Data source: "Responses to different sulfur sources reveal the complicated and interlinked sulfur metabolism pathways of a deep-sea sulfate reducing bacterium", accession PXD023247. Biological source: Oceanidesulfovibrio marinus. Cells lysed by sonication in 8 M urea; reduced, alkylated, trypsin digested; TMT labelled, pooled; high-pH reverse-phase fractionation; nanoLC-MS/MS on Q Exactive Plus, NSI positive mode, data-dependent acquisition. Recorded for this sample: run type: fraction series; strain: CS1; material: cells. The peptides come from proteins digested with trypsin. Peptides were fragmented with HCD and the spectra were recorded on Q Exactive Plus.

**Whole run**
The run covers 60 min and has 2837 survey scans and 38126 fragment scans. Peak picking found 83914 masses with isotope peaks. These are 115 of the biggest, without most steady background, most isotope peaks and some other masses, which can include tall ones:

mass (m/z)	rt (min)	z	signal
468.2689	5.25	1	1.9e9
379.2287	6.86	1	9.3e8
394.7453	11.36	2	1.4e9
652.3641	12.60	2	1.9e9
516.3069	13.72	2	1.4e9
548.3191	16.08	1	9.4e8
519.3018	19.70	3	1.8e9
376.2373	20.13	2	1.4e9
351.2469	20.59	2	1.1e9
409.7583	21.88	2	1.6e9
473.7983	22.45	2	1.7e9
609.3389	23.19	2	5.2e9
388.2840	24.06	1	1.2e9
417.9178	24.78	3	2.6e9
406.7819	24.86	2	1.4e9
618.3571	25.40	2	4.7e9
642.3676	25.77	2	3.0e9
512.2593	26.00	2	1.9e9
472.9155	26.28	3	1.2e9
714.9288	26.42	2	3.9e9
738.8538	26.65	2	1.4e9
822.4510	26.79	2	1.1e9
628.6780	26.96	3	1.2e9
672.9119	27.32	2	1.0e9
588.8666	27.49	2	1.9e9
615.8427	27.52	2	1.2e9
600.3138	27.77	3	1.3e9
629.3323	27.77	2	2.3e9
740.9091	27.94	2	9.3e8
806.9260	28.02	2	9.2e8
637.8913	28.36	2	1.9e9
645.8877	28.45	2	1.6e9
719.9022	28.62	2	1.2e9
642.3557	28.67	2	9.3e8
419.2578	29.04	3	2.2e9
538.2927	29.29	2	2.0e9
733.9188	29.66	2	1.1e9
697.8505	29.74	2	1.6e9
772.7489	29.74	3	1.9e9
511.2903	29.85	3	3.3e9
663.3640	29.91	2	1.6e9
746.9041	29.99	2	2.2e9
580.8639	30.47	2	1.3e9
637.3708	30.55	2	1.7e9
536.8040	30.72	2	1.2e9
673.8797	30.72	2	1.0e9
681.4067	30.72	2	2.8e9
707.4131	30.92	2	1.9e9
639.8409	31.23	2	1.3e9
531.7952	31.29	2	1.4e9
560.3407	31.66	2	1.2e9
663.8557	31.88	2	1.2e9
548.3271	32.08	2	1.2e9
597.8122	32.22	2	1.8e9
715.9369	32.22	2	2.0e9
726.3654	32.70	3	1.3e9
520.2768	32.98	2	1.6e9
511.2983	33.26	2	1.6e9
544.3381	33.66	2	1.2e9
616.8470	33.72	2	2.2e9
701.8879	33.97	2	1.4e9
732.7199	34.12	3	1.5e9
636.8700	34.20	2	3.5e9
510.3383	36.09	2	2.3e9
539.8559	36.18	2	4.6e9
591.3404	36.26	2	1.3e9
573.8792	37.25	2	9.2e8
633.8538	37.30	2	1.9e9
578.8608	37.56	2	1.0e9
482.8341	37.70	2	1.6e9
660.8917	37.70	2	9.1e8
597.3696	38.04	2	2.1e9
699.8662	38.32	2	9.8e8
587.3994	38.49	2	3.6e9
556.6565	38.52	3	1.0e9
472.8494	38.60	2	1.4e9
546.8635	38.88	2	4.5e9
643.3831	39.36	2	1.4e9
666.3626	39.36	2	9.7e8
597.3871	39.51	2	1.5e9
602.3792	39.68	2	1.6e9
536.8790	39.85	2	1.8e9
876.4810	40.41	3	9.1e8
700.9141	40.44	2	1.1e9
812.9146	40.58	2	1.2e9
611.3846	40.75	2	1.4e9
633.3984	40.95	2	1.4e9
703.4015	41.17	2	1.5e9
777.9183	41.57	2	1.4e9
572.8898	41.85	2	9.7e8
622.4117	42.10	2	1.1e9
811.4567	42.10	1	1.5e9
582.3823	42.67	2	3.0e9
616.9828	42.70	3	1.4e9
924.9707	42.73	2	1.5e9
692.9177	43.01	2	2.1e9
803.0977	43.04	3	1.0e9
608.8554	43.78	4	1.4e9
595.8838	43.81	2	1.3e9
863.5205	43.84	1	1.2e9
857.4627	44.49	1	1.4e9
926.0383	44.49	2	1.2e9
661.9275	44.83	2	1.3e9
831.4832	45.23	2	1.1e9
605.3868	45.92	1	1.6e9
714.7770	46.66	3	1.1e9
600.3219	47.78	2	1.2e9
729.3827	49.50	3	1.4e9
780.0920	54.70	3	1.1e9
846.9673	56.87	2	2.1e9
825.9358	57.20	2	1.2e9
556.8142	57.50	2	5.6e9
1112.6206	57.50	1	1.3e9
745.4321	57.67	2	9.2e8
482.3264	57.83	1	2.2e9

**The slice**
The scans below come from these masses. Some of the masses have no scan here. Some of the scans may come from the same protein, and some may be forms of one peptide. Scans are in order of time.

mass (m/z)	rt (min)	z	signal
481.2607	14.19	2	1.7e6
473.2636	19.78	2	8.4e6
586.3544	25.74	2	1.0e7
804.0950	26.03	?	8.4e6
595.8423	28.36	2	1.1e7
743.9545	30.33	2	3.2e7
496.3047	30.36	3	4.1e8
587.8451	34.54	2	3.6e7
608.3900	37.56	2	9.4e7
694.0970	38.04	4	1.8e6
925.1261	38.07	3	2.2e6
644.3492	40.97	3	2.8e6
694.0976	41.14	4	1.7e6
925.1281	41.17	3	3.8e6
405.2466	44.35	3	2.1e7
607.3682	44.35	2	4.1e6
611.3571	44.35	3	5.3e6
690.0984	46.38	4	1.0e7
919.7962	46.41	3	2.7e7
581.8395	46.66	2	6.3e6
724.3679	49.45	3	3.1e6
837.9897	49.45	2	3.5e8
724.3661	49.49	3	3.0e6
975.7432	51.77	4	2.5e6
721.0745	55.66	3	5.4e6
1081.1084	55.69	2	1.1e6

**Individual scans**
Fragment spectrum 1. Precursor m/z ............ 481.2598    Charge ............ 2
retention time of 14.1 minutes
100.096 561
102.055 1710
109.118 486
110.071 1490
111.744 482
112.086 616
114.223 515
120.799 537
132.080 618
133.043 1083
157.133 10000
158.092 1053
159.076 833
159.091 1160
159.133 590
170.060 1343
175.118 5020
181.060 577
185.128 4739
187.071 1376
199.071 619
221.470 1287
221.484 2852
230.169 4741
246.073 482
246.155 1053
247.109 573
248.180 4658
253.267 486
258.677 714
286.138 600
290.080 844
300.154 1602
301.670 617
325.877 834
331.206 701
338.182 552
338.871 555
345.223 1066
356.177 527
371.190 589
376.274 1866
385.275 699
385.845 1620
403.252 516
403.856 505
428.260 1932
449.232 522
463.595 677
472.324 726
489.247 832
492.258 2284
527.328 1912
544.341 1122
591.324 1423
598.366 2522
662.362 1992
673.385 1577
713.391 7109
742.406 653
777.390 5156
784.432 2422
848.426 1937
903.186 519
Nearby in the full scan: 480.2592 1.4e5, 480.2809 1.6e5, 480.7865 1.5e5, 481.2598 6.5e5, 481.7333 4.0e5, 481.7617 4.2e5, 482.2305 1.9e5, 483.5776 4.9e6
Peptide candidates:
1. LADAVM(ox)VAR, almost certain
Protein: Pyruvate kinase (pyk, A0A6P1ZEY1)
Explained peaks:
mz,ion
175.12,y1+
246.16,y2+
345.22,y3+
492.26,y4+
591.32,y5+
662.36,y6+
777.39,y7+
848.43,y8+
185.13,b2+
300.15,b3+
371.19,b4+
158.09,y1-NH3+
428.26,y4-CH4SO+
527.33,y5-CH4SO+
598.37,y6-CH4SO+
713.39,y7-CH4SO+
784.43,y8-CH4SO+
157.13,a2+
286.14,int DAV
112.09,immonium R-NH3

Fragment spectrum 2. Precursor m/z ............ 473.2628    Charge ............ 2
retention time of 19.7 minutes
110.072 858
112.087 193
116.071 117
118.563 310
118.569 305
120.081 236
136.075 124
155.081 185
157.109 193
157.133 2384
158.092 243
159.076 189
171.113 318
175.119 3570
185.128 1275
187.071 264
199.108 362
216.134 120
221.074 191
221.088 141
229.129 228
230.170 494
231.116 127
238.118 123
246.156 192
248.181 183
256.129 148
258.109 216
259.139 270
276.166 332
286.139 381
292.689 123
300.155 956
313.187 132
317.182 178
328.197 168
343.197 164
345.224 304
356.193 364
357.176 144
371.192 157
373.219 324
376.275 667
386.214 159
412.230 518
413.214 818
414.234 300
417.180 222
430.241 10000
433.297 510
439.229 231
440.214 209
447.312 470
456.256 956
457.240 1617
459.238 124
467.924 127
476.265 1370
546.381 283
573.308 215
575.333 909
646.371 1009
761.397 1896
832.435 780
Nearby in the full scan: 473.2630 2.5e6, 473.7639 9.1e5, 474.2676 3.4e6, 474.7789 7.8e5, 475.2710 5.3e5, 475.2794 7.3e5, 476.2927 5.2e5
Relative to scan 1, the neutral mass is about 15.99 Da lighter. Recurring here: scan 1's b2+, b3+, b4+, y1+, y2+ and y3+. Shifted by that mass: scan 1's y4+ to 476.27, y5+ to 575.33, y6+ to 646.37, y7+ to 761.40, y8+ to 832.44.
Peptide candidates:
1. LADAVMVAR, almost certain
Protein: Pyruvate kinase (pyk, A0A6P1ZEY1)
Explained peaks:
mz,ion
175.12,y1+
246.16,y2+
345.22,y3+
476.27,y4+
575.33,y5+
646.37,y6+
761.40,y7+
832.44,y8+
185.13,b2+
300.16,b3+
371.19,b4+
157.11,y1-H2O+
158.09,y1-NH3+
229.13,y2-NH3+
328.20,y3-NH3+
459.24,y4-NH3+
157.13,a2+
343.20,a4+
258.11,int ADA
286.14,int DAV
357.18,int ADAV
417.18,int DAVM
112.09,immonium R-NH3

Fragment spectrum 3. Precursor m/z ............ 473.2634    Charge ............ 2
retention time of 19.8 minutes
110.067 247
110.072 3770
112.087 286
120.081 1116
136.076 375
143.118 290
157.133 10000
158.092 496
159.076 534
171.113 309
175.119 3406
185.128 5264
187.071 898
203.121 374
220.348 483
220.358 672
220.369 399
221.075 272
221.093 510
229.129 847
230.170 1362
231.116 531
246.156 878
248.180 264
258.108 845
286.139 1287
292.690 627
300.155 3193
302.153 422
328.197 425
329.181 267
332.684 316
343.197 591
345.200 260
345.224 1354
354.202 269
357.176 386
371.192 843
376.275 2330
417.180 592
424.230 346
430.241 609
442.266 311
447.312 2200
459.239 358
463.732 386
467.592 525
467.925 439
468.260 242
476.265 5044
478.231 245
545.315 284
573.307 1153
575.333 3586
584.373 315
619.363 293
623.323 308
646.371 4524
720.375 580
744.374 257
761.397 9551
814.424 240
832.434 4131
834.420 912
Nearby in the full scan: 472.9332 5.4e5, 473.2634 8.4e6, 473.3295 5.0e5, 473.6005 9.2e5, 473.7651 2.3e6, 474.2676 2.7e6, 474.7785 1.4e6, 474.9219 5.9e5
Same precursor as scan 2 and at about the same time. The peaks in common include that scan's y1+, y2+, y3+, y4+, y5+, y6+, y7+ and y8+.
Peptide candidates:
1. LADAVMVAR, almost certain
Protein: Pyruvate kinase (pyk, A0A6P1ZEY1)
Explained peaks:
mz,ion
175.12,y1+
246.16,y2+
345.22,y3+
476.27,y4+
575.33,y5+
646.37,y6+
761.40,y7+
832.43,y8+
185.13,b2+
300.16,b3+
371.19,b4+
158.09,y1-NH3+
229.13,y2-NH3+
328.20,y3-NH3+
459.24,y4-NH3+
744.37,y7-NH3+
814.42,y8-H2O+
157.13,a2+
343.20,a4+
143.12,int AV-CO
159.08,int AD-CO
171.11,int AV
187.07,int AD
203.12,int VM-CO
231.12,int VM
258.11,int ADA
286.14,int DAV
302.15,int AVM
357.18,int ADAV
417.18,int DAVM
112.09,immonium R-NH3

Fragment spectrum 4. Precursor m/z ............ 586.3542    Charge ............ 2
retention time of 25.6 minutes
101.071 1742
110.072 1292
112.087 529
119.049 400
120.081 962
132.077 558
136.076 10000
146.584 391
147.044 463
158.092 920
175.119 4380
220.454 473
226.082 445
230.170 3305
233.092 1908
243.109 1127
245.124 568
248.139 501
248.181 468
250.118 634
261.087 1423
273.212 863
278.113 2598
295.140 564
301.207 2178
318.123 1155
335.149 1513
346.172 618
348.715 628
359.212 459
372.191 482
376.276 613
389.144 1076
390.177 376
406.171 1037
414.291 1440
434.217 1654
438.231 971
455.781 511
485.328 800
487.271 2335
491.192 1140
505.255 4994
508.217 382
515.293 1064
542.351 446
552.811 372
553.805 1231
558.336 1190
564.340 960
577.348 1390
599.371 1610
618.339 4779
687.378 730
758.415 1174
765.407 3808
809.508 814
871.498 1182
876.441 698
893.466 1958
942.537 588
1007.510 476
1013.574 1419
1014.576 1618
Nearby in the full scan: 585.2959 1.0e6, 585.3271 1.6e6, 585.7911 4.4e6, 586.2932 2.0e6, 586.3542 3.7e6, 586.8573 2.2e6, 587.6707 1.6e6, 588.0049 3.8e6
Peptide candidates:
1. (tmt)-ALAGGPLTSR, almost certain
Protein: Pyruvate kinase (pyk, A0A6P1ZEY1)
Explained peaks:
mz,ion
175.12,y1+
687.38,y7+
758.42,y8+
871.50,y9+
301.21,b1+
414.29,b2+
485.33,b3+
542.35,b4+
599.37,b5+
809.51,b7+
158.09,y1-NH3+
245.12,y2-NH3+
346.17,y3-NH3+
273.21,a1+
577.35,precursor-H2O++
112.09,immonium R-NH3
230.17,tag ion

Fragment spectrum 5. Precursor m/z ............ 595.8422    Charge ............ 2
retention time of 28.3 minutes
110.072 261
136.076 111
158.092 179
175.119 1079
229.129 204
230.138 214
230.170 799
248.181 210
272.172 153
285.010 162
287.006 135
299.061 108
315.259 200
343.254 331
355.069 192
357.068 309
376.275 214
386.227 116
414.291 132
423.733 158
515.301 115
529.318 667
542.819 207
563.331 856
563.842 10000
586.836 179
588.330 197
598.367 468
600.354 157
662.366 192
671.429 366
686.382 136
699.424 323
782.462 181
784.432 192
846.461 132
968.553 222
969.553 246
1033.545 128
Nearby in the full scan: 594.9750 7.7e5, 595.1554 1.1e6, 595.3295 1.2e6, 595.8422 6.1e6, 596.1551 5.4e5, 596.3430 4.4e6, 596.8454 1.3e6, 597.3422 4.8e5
Compared with scan 1, the neutral mass is about 229.16 Da heavier. The peaks in common include that scan's y1+ and y6+. Shifted by that mass: scan 1's b2+ to 414.29, b3+ to 529.32, b4+ to 600.35.
Peptide candidates:
1. (tmt)-LADAVM(ox)VAR, almost certain
Protein: Pyruvate kinase (pyk, A0A6P1ZEY1)
Explained peaks:
mz,ion
175.12,y1+
662.37,y6+
343.25,b1+
414.29,b2+
529.32,b3+
600.35,b4+
699.42,b5+
846.46,b6+
158.09,y1-NH3+
229.13,y2-NH3+
598.37,y6-CH4SO+
784.43,y8-CH4SO+
782.46,b6-CH4SO+
315.26,a1+
671.43,a5+
563.84,precursor-CH4SO++
586.84,precursor-H2O++
230.17,tag ion

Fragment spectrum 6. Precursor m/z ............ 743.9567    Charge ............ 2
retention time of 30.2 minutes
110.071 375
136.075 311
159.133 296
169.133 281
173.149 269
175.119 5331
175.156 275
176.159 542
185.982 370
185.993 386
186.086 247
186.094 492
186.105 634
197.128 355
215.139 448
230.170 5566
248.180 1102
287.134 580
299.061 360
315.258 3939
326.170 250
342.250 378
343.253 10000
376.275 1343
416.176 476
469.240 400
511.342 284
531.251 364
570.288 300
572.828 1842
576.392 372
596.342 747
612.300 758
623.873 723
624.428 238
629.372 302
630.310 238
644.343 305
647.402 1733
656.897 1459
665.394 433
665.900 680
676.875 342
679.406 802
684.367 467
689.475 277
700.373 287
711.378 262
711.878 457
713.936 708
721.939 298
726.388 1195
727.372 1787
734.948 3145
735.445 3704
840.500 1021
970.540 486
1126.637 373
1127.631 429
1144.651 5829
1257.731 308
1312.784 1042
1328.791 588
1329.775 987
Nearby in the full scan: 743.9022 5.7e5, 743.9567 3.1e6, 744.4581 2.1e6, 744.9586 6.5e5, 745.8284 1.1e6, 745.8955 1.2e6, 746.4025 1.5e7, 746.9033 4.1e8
Peptide candidates:
1. (tmt)-LPALTDK(tmt)DR, highly likely
Protein: Pyruvate kinase (pyk, A0A6P1ZEY1)
Explained peaks:
mz,ion
175.12,y1+
647.40,y3+
1144.65,y8+
572.83,y8++
343.25,b1+
511.34,b3+
624.43,b4+
840.50,b6+
1312.78,b8+
656.90,b8++
1126.64,y8-H2O+
1127.63,y8-NH3+
315.26,a1+
734.95,precursor-H2O++
735.45,precursor-NH3++
197.13,int LT-H2O
215.14,int LT
230.17,tag ion

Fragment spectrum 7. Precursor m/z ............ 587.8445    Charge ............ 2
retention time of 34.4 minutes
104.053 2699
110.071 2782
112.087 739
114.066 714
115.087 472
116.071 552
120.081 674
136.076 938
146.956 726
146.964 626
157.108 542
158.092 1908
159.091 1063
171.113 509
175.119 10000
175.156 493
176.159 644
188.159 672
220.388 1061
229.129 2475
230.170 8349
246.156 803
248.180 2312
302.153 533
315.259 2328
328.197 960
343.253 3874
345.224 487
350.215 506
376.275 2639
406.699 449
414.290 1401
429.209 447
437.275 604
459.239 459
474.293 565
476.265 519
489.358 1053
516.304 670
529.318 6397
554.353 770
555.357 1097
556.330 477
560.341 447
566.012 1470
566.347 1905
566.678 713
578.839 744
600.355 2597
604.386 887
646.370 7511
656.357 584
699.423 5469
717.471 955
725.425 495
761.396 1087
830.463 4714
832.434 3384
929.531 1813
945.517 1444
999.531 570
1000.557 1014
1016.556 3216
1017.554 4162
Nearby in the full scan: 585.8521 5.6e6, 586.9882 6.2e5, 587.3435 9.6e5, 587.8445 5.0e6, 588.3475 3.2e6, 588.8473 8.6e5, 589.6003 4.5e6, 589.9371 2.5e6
Against scan 3, this peptide measures about 229.16 Da heavier. Shared peaks include scan 3's y1+, y2+, y3+, y4+, y6+, y7+ and y8+. Shifted by that mass: scan 3's b2+ to 414.29, b3+ to 529.32, b4+ to 600.36.
Peptide candidates:
1. (tmt)-LADAVMVAR, almost certain
Protein: Pyruvate kinase (pyk, A0A6P1ZEY1)
Explained peaks:
mz,ion
175.12,y1+
246.16,y2+
345.22,y3+
476.27,y4+
646.37,y6+
761.40,y7+
832.43,y8+
343.25,b1+
414.29,b2+
529.32,b3+
600.36,b4+
699.42,b5+
830.46,b6+
929.53,b7+
157.11,y1-H2O+
158.09,y1-NH3+
229.13,y2-NH3+
328.20,y3-NH3+
459.24,y4-NH3+
315.26,a1+
578.84,precursor-H2O++
171.11,int AV
302.15,int AVM
104.05,immonium M
112.09,immonium R-NH3
230.17,tag ion

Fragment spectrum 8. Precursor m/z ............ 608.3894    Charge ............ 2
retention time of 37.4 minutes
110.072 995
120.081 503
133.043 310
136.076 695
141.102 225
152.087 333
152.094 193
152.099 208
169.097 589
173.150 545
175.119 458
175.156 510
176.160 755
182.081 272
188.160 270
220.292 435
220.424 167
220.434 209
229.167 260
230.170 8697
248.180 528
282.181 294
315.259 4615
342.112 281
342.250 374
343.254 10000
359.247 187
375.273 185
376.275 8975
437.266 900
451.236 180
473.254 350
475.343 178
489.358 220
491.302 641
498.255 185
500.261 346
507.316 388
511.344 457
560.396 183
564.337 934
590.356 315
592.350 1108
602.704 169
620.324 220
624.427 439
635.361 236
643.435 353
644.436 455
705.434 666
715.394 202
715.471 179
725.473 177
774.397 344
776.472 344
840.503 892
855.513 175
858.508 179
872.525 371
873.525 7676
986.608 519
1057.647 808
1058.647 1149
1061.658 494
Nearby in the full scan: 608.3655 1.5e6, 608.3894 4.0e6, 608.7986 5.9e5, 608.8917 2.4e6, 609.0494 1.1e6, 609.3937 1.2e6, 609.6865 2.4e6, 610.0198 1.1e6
Relative to scan 6, this peptide measures about 271.13 Da lighter. Recurring here: that scan's b1+, b3+, b4+ and b6+. Moved by the same mass, divided by the ion's charge: that scan's y3+ to 376.28 (y1+ here), y8+ to 873.53 (y6+ here), y8++ to 437.27 (y6++ here).
Peptide candidates:
1. (tmt)-LPALTDK(tmt), almost certain
Protein: Pyruvate kinase (pyk, A0A6P1ZEY1)
Explained peaks:
mz,ion
376.28,y1+
491.30,y2+
592.35,y3+
705.43,y4+
776.47,y5+
873.53,y6+
437.27,y6++
343.25,b1+
511.34,b3+
624.43,b4+
725.47,b5+
840.50,b6+
359.25,y1-NH3+
855.51,y6-H2O+
315.26,a1+
141.10,int PA-CO
169.10,int PA
282.18,int PAL
498.26,int PALTD
230.17,tag ion

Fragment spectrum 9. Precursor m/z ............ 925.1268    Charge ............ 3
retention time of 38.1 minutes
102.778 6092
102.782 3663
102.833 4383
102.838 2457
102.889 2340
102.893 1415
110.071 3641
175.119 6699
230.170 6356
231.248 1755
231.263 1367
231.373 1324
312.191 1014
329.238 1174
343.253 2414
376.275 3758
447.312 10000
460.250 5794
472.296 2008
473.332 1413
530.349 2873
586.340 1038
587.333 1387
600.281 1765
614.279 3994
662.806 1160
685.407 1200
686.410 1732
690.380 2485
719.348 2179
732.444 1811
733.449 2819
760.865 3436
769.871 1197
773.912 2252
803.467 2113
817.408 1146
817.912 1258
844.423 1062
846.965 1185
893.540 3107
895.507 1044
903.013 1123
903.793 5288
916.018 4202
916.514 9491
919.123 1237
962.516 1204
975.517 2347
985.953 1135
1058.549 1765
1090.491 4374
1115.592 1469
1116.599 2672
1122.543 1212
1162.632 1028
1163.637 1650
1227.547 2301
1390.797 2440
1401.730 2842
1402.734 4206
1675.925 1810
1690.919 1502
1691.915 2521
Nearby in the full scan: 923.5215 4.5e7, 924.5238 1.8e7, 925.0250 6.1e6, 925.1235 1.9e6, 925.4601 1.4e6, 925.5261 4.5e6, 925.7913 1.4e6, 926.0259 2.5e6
Peptide candidates:
1. (tmt)-EVEQEMDHPLTIM(ox)GDLC(cam)GPK(tmt), almost certain
Protein: Pyruvate kinase (pyk, A0A6P1ZEY1)
Explained peaks:
mz,ion
376.28,y1+
473.33,y2+
530.35,y3+
690.38,y4+
803.47,y5+
975.52,y7+
1122.54,y8+
773.91,y12++
844.42,b5+
1090.49,b7+
1227.55,b8+
614.28,b8++
662.81,b9++
719.35,b10++
769.87,b11++
985.95,b15++
1058.55,y8-CH4SO+
760.87,b11-H2O++
817.41,b12-H2O++
903.79,precursor-CH4SO+++
919.12,precursor-H2O+++
312.19,int PLT
110.07,immonium H
230.17,tag ion
817.91,b12-H2O++ isotope

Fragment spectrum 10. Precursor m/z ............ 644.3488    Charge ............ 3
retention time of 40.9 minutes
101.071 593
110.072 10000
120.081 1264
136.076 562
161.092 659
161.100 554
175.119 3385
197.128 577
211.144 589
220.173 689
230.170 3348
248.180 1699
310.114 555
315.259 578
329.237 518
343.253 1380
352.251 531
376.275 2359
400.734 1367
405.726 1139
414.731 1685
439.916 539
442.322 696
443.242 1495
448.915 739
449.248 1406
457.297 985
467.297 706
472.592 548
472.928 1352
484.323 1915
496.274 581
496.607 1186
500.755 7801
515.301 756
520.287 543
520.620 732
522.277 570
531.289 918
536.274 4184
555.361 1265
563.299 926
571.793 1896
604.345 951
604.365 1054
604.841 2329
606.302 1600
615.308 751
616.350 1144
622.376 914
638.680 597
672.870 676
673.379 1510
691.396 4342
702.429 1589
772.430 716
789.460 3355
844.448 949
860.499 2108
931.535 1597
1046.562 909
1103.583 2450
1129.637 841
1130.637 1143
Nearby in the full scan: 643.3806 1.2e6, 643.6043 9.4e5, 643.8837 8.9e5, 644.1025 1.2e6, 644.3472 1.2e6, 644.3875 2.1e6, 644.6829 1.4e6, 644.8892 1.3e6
Peptide candidates:
1. (tmt)-LNFSHGDAASFAPVIR, almost certain
Protein: Pyruvate kinase (pyk, A0A6P1ZEY1)
Explained peaks:
mz,ion
175.12,y1+
484.32,y4+
555.36,y5+
702.43,y6+
789.46,y7+
860.50,y8+
931.54,y9+
1046.56,y10+
1103.58,y11+
343.25,b1+
457.30,b2+
604.37,b3+
691.40,b4+
414.73,b5++
443.24,b6++
500.76,b7++
536.27,b8++
571.79,b9++
615.31,b10++
467.30,y4-NH3+
772.43,y7-NH3+
673.38,b4-H2O+
405.73,b5-H2O++
606.30,b10-H2O++
315.26,a1+
197.13,int PV
310.11,int HGD
110.07,immonium H
120.08,immonium F
230.17,tag ion

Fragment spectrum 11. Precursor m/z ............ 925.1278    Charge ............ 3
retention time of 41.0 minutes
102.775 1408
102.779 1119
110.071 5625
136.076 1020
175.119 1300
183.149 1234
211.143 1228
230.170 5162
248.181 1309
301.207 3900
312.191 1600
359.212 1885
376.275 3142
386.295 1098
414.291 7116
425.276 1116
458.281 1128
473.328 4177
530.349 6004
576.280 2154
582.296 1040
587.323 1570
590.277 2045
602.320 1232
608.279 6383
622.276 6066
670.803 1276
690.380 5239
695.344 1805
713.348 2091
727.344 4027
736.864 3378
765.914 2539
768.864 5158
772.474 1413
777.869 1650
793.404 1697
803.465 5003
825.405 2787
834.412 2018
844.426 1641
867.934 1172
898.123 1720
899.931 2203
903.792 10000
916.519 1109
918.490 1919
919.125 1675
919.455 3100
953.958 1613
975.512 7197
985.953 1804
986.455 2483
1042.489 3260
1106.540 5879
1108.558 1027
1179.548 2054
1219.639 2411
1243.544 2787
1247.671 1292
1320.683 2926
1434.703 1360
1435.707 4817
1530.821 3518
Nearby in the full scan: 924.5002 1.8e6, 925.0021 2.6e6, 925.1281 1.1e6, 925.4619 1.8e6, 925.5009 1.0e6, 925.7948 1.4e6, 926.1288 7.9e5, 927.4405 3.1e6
Same precursor as scan 9, but 3 min later. A modification may sit on another residue here, which would move the fragments between the two sites. The peaks in common include that scan's b5+, b15++, y1+, y2+, y3+, y4+, y5+ and y7+.
Peptide candidates:
1. (tmt)-EVEQEM(ox)DHPLTIMGDLC(cam)GPK(tmt), almost certain
Protein: Pyruvate kinase (pyk, A0A6P1ZEY1)
Explained peaks:
mz,ion
376.28,y1+
473.33,y2+
530.35,y3+
690.38,y4+
803.47,y5+
918.49,y6+
975.51,y7+
1219.64,y9+
1320.68,y10+
1530.82,y12+
765.91,y12++
359.21,b1+
458.28,b2+
587.32,b3+
844.43,b5+
1243.54,b8+
622.28,b8++
670.80,b9++
727.34,b10++
777.87,b11++
834.41,b12++
899.93,b13++
985.95,b15++
1042.49,b16++
1179.55,b8-CH4SO+
768.86,b11-H2O++
825.41,b12-H2O++
903.79,precursor-CH4SO+++
919.13,precursor-H2O+++
919.46,precursor-NH3+++
183.15,int PL-CO
211.14,int PL
312.19,int PLT
425.28,int PLTI
110.07,immonium H
230.17,tag ion
986.46,b15++ isotope

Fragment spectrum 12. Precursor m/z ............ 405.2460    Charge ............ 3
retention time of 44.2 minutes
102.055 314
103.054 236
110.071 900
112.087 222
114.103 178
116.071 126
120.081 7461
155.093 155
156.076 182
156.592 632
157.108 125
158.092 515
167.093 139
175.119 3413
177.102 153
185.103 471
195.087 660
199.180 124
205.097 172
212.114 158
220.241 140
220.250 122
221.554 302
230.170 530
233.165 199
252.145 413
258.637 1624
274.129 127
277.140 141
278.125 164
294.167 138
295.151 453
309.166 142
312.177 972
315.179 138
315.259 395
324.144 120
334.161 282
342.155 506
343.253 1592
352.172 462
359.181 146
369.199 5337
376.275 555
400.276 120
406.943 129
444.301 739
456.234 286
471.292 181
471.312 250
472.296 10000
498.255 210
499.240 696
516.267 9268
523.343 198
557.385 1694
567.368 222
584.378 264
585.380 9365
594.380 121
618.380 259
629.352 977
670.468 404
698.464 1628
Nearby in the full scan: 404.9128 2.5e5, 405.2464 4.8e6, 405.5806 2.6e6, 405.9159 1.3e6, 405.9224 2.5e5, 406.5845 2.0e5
Peptide candidates:
1. (tmt)-LELIFGHR, almost certain
Protein: Dihydroorotate dehydrogenase electron transfer subunit (DQK91_20005, A0A6P1ZAX2)
Explained peaks:
mz,ion
175.12,y1+
312.18,y2+
156.59,y2++
369.20,y3+
185.10,y3++
516.27,y4+
258.64,y4++
629.35,y5+
315.18,y5++
343.25,b1+
472.30,b2+
585.38,b3+
698.46,b4+
157.11,y1-H2O+
158.09,y1-NH3+
294.17,y2-H2O+
295.15,y2-NH3+
352.17,y3-NH3+
498.26,y4-H2O+
499.24,y4-NH3+
567.37,b3-H2O+
315.26,a1+
444.30,a2+
557.39,a3+
670.47,a4+
167.09,int GH-CO
177.10,int FG-CO
195.09,int GH
205.10,int FG
342.16,int FGH
102.06,immonium E
110.07,immonium H
112.09,immonium R-NH3
120.08,immonium F
230.17,tag ion

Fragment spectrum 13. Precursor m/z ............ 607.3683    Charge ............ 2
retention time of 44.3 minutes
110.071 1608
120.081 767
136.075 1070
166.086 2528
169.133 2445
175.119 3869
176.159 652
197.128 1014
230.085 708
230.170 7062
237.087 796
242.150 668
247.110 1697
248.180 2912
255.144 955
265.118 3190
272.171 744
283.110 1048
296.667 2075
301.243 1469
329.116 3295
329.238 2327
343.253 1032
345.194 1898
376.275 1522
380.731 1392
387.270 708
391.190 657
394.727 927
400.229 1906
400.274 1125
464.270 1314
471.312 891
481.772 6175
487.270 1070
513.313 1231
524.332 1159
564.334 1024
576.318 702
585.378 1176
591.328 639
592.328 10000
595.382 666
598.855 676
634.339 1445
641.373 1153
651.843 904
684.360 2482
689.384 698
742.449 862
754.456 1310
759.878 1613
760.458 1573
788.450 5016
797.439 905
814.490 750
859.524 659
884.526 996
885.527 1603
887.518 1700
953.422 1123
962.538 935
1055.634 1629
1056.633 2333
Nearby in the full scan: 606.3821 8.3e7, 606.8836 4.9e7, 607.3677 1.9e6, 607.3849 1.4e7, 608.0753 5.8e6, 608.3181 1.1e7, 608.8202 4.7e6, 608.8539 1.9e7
Same neutral mass as scan 12, at another charge and at about the same time. Shared peaks include scan 12's b1+, b3+ and y1+.
Peptide candidates:
1. (tmt)-LELIFGHR, highly likely
Protein: Dihydroorotate dehydrogenase electron transfer subunit (DQK91_20005, A0A6P1ZAX2)
Explained peaks:
mz,ion
175.12,y1+
742.45,y6+
343.25,b1+
585.38,b3+
598.86,precursor-NH3++
110.07,immonium H
120.08,immonium F
230.17,tag ion
Probably co-isolated: (tmt)-GAEFM(ox)DGILQIGAPR (3+), giving y2+ 272.17, y4+ 400.23, b3+ 487.27, y5+ 513.31, b4+ 634.34, y6+ 641.37, y7+ 754.46, b7+ 953.42

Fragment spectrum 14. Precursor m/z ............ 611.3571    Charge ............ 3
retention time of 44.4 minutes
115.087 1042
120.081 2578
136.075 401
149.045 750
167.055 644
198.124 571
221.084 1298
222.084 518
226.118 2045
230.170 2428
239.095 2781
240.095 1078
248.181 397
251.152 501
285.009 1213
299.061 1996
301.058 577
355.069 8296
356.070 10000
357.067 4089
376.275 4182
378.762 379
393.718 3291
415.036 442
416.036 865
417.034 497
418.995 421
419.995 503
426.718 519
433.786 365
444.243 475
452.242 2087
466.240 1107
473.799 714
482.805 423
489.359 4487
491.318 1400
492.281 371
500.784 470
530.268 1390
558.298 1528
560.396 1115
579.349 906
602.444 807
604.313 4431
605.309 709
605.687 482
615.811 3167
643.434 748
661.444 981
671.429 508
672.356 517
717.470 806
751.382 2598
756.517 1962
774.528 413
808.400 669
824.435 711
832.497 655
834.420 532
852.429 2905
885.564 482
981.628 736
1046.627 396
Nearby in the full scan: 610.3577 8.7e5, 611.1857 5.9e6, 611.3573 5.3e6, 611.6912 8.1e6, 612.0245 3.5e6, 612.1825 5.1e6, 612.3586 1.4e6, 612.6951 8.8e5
Peptide candidates:
1. (tmt)-RN(deam)AVDTLDDILK(tmt), almost certain
Protein: Pyruvate kinase (pyk, A0A6P1ZEY1)
Explained peaks:
mz,ion
376.28,y1+
489.36,y2+
602.44,y3+
717.47,y4+
832.50,y5+
1046.63,y7+
251.15,b2++
393.72,b5++
444.24,b6++
500.78,b7++
558.30,b8++
615.81,b9++
672.36,b10++
230.17,tag ion

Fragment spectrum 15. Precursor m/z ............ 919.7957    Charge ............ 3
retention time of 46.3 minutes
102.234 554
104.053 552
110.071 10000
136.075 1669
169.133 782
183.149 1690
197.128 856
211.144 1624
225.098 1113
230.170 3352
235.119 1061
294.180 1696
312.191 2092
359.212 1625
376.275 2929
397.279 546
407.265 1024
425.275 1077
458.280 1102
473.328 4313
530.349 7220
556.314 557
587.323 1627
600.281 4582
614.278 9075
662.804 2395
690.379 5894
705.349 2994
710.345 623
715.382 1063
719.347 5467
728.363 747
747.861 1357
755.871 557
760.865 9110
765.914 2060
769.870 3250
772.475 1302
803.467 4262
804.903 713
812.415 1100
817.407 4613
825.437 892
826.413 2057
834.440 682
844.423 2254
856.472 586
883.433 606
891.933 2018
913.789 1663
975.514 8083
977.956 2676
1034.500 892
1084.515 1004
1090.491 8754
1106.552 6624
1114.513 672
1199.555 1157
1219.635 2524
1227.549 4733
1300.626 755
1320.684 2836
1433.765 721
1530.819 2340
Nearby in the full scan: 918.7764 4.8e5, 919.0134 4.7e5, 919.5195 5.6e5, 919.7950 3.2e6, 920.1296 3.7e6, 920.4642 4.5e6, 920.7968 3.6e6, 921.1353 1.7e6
Compared with scan 9, this peptide measures about 15.99 Da lighter. The peaks in common include that scan's b10++, b11++, y1+, y2+, y3+, y4+, y5+ and y7+. Shifted by that mass, divided by the ion's charge: that scan's b15++ to 977.96, y8+ to 1106.55, y12++ to 765.91.
Peptide candidates:
1. (tmt)-EVEQEMDHPLTIMGDLC(cam)GPK(tmt), almost certain
Protein: Pyruvate kinase (pyk, A0A6P1ZEY1)
Explained peaks:
mz,ion
376.28,y1+
473.33,y2+
530.35,y3+
690.38,y4+
803.47,y5+
975.51,y7+
1106.55,y8+
1219.64,y9+
1320.68,y10+
1433.77,y11+
1530.82,y12+
765.91,y12++
834.44,y13++
359.21,b1+
458.28,b2+
587.32,b3+
715.38,b4+
844.42,b5+
1090.49,b7+
1227.55,b8+
614.28,b8++
662.80,b9++
719.35,b10++
769.87,b11++
826.41,b12++
891.93,b13++
977.96,b15++
1034.50,b16++
1114.51,b17++
825.44,y13-H2O++
710.35,b10-H2O++
760.87,b11-H2O++
817.41,b12-H2O++
1199.56,a8+
913.79,precursor-H2O+++
183.15,int PL-CO
211.14,int PL
235.12,int HP
294.18,int PLT-H2O
312.19,int PLT
425.28,int PLTI
556.31,int PLTIM
104.05,immonium M
110.07,immonium H
230.17,tag ion

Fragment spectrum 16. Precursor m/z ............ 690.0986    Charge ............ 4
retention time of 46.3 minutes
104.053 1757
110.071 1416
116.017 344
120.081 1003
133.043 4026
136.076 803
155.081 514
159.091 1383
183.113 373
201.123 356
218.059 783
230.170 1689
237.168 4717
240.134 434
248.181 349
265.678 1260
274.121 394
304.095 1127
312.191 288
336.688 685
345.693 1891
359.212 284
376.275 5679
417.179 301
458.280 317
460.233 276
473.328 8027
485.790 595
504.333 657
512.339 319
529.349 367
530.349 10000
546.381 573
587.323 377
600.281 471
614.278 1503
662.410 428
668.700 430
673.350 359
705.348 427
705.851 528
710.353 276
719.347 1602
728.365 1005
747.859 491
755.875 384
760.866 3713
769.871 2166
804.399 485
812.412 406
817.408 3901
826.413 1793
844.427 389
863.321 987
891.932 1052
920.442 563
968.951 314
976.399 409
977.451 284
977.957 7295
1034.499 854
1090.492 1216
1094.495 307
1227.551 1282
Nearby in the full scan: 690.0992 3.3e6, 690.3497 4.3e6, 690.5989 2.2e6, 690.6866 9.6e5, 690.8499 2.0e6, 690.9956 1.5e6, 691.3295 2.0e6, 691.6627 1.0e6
Same neutral mass as scan 15, at another charge and at about the same time. Shared peaks include scan 15's b11++, b12++, b13++, b15++, b16++, y1+, y2+ and y3+.
Peptide candidates:
1. (tmt)-EVEQEMDHPLTIMGDLC(cam)GPK(tmt), almost certain
Protein: Pyruvate kinase (pyk, A0A6P1ZEY1)
Explained peaks:
mz,ion
376.28,y1+
473.33,y2+
237.17,y2++
530.35,y3+
265.68,y3++
345.69,y4++
359.21,b1+
458.28,b2+
587.32,b3+
844.43,b5+
1090.49,b7+
1227.55,b8+
614.28,b8++
719.35,b10++
769.87,b11++
826.41,b12++
891.93,b13++
920.44,b14++
977.96,b15++
1034.50,b16++
512.34,y3-H2O+
673.35,y4-NH3+
760.87,b11-H2O++
817.41,b12-H2O++
968.95,b15-H2O++
155.08,int GP
218.06,int C(cam)G
274.12,int LC(cam)
304.10,int MGD
312.19,int PLT
417.18,int IMGD
104.05,immonium M
110.07,immonium H
133.04,immonium C(cam)
230.17,tag ion

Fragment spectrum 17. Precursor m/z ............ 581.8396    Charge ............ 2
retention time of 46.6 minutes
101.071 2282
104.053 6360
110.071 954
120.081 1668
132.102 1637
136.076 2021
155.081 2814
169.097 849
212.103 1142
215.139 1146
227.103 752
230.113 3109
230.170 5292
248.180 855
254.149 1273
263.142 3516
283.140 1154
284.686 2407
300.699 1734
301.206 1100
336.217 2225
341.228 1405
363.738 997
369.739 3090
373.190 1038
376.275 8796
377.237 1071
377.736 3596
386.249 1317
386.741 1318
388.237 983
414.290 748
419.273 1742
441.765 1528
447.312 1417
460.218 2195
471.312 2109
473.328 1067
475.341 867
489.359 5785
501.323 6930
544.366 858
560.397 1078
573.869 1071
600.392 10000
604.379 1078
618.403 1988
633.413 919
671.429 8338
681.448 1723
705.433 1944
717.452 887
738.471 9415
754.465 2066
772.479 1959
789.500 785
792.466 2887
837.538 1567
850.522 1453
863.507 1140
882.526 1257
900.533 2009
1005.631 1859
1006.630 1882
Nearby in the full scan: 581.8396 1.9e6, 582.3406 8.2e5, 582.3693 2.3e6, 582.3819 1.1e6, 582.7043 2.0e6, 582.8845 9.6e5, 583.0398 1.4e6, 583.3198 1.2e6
Peptide candidates:
1. (tmt)-ASIVATQML, almost certain
Protein: Pyruvate kinase (pyk, A0A6P1ZEY1)
Explained peaks:
mz,ion
132.10,y1+
263.14,y2+
301.21,b1+
388.24,b2+
501.32,b3+
600.39,b4+
671.43,b5+
772.48,b6+
900.53,b7+
373.19,y3-H2O+
754.47,b6-H2O+
882.53,b7-H2O+
473.33,a3+
101.07,immonium Q
104.05,immonium M
230.17,tag ion

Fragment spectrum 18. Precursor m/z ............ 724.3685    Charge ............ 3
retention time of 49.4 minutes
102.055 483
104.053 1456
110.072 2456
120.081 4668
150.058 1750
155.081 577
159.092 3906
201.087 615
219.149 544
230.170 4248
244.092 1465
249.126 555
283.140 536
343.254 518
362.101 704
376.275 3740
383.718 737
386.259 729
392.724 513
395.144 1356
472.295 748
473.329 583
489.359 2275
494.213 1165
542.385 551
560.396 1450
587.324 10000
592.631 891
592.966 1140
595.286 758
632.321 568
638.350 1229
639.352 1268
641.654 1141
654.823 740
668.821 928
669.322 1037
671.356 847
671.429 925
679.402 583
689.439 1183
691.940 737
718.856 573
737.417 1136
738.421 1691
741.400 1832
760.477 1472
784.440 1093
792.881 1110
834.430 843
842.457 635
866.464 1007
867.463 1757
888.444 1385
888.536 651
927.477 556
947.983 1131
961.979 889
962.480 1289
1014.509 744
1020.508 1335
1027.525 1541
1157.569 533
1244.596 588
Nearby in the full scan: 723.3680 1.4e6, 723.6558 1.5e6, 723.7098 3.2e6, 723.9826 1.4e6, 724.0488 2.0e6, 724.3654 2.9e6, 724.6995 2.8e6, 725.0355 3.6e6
Peptide candidates:
1. (tmt)-LEDPGWSHWRPGQFVM, highly likely
Protein: Dihydroorotate dehydrogenase electron transfer subunit (DQK91_20005, A0A6P1ZAX2)
Explained peaks:
mz,ion
150.06,y1+
249.13,y2+
834.43,y7+
1020.51,y8+
1157.57,y9+
1244.60,y10+
792.88,y13++
343.25,b1+
472.30,b2+
587.32,b3+
741.40,b5+
927.48,b6+
1014.51,b7+
669.32,b9++
888.44,b13++
961.98,b14++
155.08,int PG
283.14,int PGQ
102.06,immonium E
104.05,immonium M
110.07,immonium H
120.08,immonium F
159.09,immonium W
230.17,tag ion
962.48,b14++ isotope

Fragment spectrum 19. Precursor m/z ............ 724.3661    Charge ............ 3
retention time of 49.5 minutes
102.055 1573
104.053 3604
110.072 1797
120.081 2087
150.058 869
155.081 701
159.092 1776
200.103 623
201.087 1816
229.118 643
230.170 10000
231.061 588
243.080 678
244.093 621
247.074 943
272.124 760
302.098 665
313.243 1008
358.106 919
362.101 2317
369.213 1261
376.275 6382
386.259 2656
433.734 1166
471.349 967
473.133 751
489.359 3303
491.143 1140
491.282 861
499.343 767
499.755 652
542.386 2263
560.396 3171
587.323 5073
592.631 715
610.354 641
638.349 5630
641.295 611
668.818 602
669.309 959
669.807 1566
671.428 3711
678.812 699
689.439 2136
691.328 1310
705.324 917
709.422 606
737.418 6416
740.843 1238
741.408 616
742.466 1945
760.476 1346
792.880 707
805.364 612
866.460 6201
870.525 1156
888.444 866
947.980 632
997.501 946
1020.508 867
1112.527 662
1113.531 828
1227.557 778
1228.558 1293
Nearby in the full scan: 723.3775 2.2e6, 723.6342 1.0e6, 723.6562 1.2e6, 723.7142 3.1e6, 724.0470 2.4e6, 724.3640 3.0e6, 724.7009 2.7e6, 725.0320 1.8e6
Peptide candidates:
1. (tmt)-LEDPGWSHWRPGQFVM, less likely
Protein: Dihydroorotate dehydrogenase electron transfer subunit (DQK91_20005, A0A6P1ZAX2), if the peptide is right
Explained peaks:
mz,ion
150.06,y1+
1020.51,y8+
792.88,y13++
587.32,b3+
888.44,b13++
102.06,immonium E
104.05,immonium M
110.07,immonium H
120.08,immonium F
159.09,immonium W
230.17,tag ion

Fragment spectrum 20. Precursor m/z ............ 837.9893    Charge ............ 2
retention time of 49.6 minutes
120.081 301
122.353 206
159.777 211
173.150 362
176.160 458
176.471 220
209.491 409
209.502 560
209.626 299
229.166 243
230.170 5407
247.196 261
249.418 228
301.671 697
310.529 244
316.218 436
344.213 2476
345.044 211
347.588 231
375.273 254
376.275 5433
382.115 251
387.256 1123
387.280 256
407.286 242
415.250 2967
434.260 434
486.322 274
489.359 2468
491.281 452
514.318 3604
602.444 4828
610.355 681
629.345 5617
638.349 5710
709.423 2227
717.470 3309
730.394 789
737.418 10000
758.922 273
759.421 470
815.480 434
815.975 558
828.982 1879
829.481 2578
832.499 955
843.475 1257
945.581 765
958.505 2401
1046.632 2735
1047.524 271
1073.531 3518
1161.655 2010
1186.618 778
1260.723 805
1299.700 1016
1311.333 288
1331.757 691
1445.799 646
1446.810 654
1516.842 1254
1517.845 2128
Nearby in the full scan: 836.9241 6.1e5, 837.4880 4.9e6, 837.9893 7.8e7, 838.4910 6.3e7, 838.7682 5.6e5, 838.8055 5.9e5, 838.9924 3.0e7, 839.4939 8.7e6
Compared with scan 14, this peptide measures about 157.09 Da lighter. The peaks in common include scan 14's y1+, y2+, y3+, y4+, y5+ and y7+.
Peptide candidates:
1. (tmt)-NAVDTLDDILK(tmt), almost certain
Protein: Pyruvate kinase (pyk, A0A6P1ZEY1)
Explained peaks:
mz,ion
376.28,y1+
489.36,y2+
602.44,y3+
717.47,y4+
832.50,y5+
945.58,y6+
1046.63,y7+
1161.66,y8+
1260.72,y9+
1331.76,y10+
344.21,b1+
415.25,b2+
514.32,b3+
629.35,b4+
730.39,b5+
843.48,b6+
958.51,b7+
1073.53,b8+
1186.62,b9+
1299.70,b10+
316.22,a1+
387.26,a2+
486.32,a3+
815.48,a6+
828.98,precursor-H2O++
829.48,precursor-NH3++
230.17,tag ion

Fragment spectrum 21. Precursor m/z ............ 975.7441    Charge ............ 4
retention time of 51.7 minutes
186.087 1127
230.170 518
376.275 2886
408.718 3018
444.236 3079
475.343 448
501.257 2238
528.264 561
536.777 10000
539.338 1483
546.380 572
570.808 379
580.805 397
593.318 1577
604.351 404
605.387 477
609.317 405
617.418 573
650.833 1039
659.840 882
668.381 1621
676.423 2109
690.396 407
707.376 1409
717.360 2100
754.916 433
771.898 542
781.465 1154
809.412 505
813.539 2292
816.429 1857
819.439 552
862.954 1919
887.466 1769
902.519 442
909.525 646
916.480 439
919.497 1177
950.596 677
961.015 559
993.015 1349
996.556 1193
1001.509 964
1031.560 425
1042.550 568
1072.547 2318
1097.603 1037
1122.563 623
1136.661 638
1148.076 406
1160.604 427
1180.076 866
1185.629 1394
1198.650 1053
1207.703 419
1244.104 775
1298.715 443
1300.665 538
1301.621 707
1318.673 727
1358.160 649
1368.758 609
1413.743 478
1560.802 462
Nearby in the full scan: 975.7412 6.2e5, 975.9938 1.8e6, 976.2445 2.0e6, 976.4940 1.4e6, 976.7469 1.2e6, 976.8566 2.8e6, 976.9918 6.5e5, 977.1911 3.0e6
Peptide candidates:
1. (tmt)-AEATDVANAILDGADC(cam)VM(ox)LSEETAAGEHPVAAVK(tmt), almost certain
Protein: Pyruvate kinase (pyk, A0A6P1ZEY1)
Explained peaks:
mz,ion
376.28,y1+
475.34,y2+
546.38,y3+
617.42,y4+
813.54,y6+
950.60,y7+
1136.66,y9+
1207.70,y10+
604.35,y10++
690.40,y12++
754.92,y13++
819.44,y14++
862.95,y15++
919.50,y16++
993.02,y17++
1042.55,y18++
1122.56,y19++
1180.08,y20++
1244.10,y22++
1301.62,y23++
1358.16,y24++
717.36,b5+
816.43,b6+
887.47,b7+
1001.51,b8+
1072.55,b9+
1185.63,b10+
1298.72,b11+
1413.74,b12+
961.02,y17-CH4SO++
1148.08,y20-CH4SO++
186.09,int AN
230.17,tag ion

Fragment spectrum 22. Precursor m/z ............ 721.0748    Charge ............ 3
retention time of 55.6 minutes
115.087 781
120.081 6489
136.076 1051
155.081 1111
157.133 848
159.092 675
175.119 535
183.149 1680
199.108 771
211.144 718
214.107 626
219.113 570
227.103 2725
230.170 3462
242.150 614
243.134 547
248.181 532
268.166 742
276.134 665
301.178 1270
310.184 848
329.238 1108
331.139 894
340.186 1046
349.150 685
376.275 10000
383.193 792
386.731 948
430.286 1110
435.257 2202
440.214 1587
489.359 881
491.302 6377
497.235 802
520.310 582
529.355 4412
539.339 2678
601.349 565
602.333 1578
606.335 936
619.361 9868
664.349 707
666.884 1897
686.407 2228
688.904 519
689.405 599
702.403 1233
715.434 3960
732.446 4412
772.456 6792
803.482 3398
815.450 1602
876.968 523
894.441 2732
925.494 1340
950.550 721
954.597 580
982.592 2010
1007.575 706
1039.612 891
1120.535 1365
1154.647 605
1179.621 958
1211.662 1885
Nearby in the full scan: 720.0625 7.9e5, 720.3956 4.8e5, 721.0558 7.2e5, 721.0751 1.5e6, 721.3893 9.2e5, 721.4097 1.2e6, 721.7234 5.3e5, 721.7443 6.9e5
Peptide candidates:
1. (tmt)-VTVWGPLGN(deam)GFAIQDK(tmt), almost certain
Protein: Dihydroorotate dehydrogenase electron transfer subunit (DQK91_20005, A0A6P1ZAX2)
Explained peaks:
mz,ion
376.28,y1+
491.30,y2+
619.36,y3+
310.18,y3++
732.45,y4+
803.48,y5+
950.55,y6+
1007.58,y7+
1179.62,y9+
329.24,b1+
430.29,b2+
529.36,b3+
715.43,b4+
772.46,b5+
982.59,b7+
1039.61,b8+
1154.65,b9+
1211.66,b10+
601.35,y3-H2O+
602.33,y3-NH3+
301.18,y3-H2O++
954.60,a7+
155.08,int GP
183.15,int PL-CO
211.14,int PL
219.11,int FA
242.15,int IQ
268.17,int GPL
276.13,int GFA
383.19,int PLGN(deam)
440.21,int PLGN(deam)G
120.08,immonium F
159.09,immonium W
230.17,tag ion

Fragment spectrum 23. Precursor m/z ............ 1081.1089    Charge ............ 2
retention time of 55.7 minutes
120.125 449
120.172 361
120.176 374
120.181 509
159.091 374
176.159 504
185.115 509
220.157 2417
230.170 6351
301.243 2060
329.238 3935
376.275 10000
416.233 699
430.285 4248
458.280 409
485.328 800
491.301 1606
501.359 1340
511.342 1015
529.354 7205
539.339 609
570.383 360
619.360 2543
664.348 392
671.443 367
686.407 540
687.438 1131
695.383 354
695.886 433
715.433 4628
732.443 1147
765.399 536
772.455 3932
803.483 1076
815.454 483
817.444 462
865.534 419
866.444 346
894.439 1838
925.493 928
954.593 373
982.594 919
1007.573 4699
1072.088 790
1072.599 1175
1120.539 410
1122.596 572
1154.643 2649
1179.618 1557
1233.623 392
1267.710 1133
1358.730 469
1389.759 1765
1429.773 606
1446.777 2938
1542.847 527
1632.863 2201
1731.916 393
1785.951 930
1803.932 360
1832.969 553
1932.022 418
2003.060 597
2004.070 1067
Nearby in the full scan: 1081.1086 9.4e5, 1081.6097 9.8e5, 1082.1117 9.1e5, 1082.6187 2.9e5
The same neutral mass as scan 22, in a different charge state and at about the same time. Shared peaks include scan 22's b9+, y1+, y2+, y3+, y4+, y5+, y7+ and y9+.
Peptide candidates:
1. (tmt)-VTVWGPLGN(deam)GFAIQDK(tmt), almost certain
Protein: Dihydroorotate dehydrogenase electron transfer subunit (DQK91_20005, A0A6P1ZAX2)
Explained peaks:
mz,ion
376.28,y1+
491.30,y2+
619.36,y3+
732.44,y4+
803.48,y5+
1007.57,y7+
1122.60,y8+
1179.62,y9+
1389.76,y11+
695.38,y11++
1446.78,y12+
1632.86,y13+
1731.92,y14+
1832.97,y15+
329.24,b1+
430.29,b2+
529.35,b3+
715.43,b4+
772.46,b5+
982.59,b7+
1154.64,b9+
1358.73,b11+
1429.77,b12+
1542.85,b13+
1785.95,b15+
511.34,b3-H2O+
301.24,a1+
501.36,a3+
687.44,a4+
954.59,a7+
1072.09,precursor-H2O++
1072.60,precursor-NH3++
159.09,immonium W
230.17,tag ion
695.89,y11++ isotope

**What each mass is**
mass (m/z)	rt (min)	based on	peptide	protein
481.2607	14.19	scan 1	LADAVM(ox)VAR	pyk
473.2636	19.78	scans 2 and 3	LADAVMVAR	pyk
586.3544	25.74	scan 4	(tmt)-ALAGGPLTSR	pyk
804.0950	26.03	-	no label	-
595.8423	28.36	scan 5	(tmt)-LADAVM(ox)VAR	pyk
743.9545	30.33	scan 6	(tmt)-LPALTDK(tmt)DR	pyk
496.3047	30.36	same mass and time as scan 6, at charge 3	(tmt)-LPALTDK(tmt)DR	pyk
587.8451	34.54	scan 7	(tmt)-LADAVMVAR	pyk
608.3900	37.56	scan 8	(tmt)-LPALTDK(tmt)	pyk
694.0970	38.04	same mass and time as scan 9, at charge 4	(tmt)-EVEQEMDHPLTIM(ox)GDLC(cam)GPK(tmt)	pyk
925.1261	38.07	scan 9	(tmt)-EVEQEMDHPLTIM(ox)GDLC(cam)GPK(tmt)	pyk
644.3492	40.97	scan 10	(tmt)-LNFSHGDAASFAPVIR	pyk
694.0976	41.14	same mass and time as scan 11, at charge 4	(tmt)-EVEQEM(ox)DHPLTIMGDLC(cam)GPK(tmt)	pyk
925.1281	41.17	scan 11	(tmt)-EVEQEM(ox)DHPLTIMGDLC(cam)GPK(tmt)	pyk
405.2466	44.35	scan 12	(tmt)-LELIFGHR	Dihydroorotate dehydrogenase electron transfer subunit (A0A6P1ZAX2)
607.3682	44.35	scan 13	(tmt)-LELIFGHR	Dihydroorotate dehydrogenase electron transfer subunit (A0A6P1ZAX2)
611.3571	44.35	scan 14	(tmt)-RN(deam)AVDTLDDILK(tmt)	pyk
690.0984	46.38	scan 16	(tmt)-EVEQEMDHPLTIMGDLC(cam)GPK(tmt)	pyk
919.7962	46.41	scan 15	(tmt)-EVEQEMDHPLTIMGDLC(cam)GPK(tmt)	pyk
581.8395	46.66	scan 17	(tmt)-ASIVATQML	pyk
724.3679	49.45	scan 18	(tmt)-LEDPGWSHWRPGQFVM	Dihydroorotate dehydrogenase electron transfer subunit (A0A6P1ZAX2)
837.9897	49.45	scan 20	(tmt)-NAVDTLDDILK(tmt)	pyk
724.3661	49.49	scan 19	(tmt)-LEDPGWSHWRPGQFVM (only a guess)	Dihydroorotate dehydrogenase electron transfer subunit (A0A6P1ZAX2), if the peptide is right
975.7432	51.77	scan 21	(tmt)-AEATDVANAILDGADC(cam)VM(ox)LSEETAAGEHPVAAVK(tmt)	pyk
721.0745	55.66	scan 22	(tmt)-VTVWGPLGN(deam)GFAIQDK(tmt)	Dihydroorotate dehydrogenase electron transfer subunit (A0A6P1ZAX2)
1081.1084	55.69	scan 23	(tmt)-VTVWGPLGN(deam)GFAIQDK(tmt)	Dihydroorotate dehydrogenase electron transfer subunit (A0A6P1ZAX2)

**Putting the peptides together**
- Scans 1, 2, 3, 4, 5, 6, 7, 8, 9, 10, 11, 14, 15, 16, 17, 20 and 21: 10 peptides of Pyruvate kinase (pyk, A0A6P1ZEY1). These scans cover residues 32-47, 51-70, 148-157, 169-177, 225-245, 274-282 and 294-327 of its 473 residues.
- Scans 12, 13, 18, 22 and 23: 3 peptides of Dihydroorotate dehydrogenase electron transfer subunit (DQK91_20005, A0A6P1ZAX2). These scans cover residues 41-56, 105-120 and 147-154 of its 272 residues. Scan 19 may belong here too.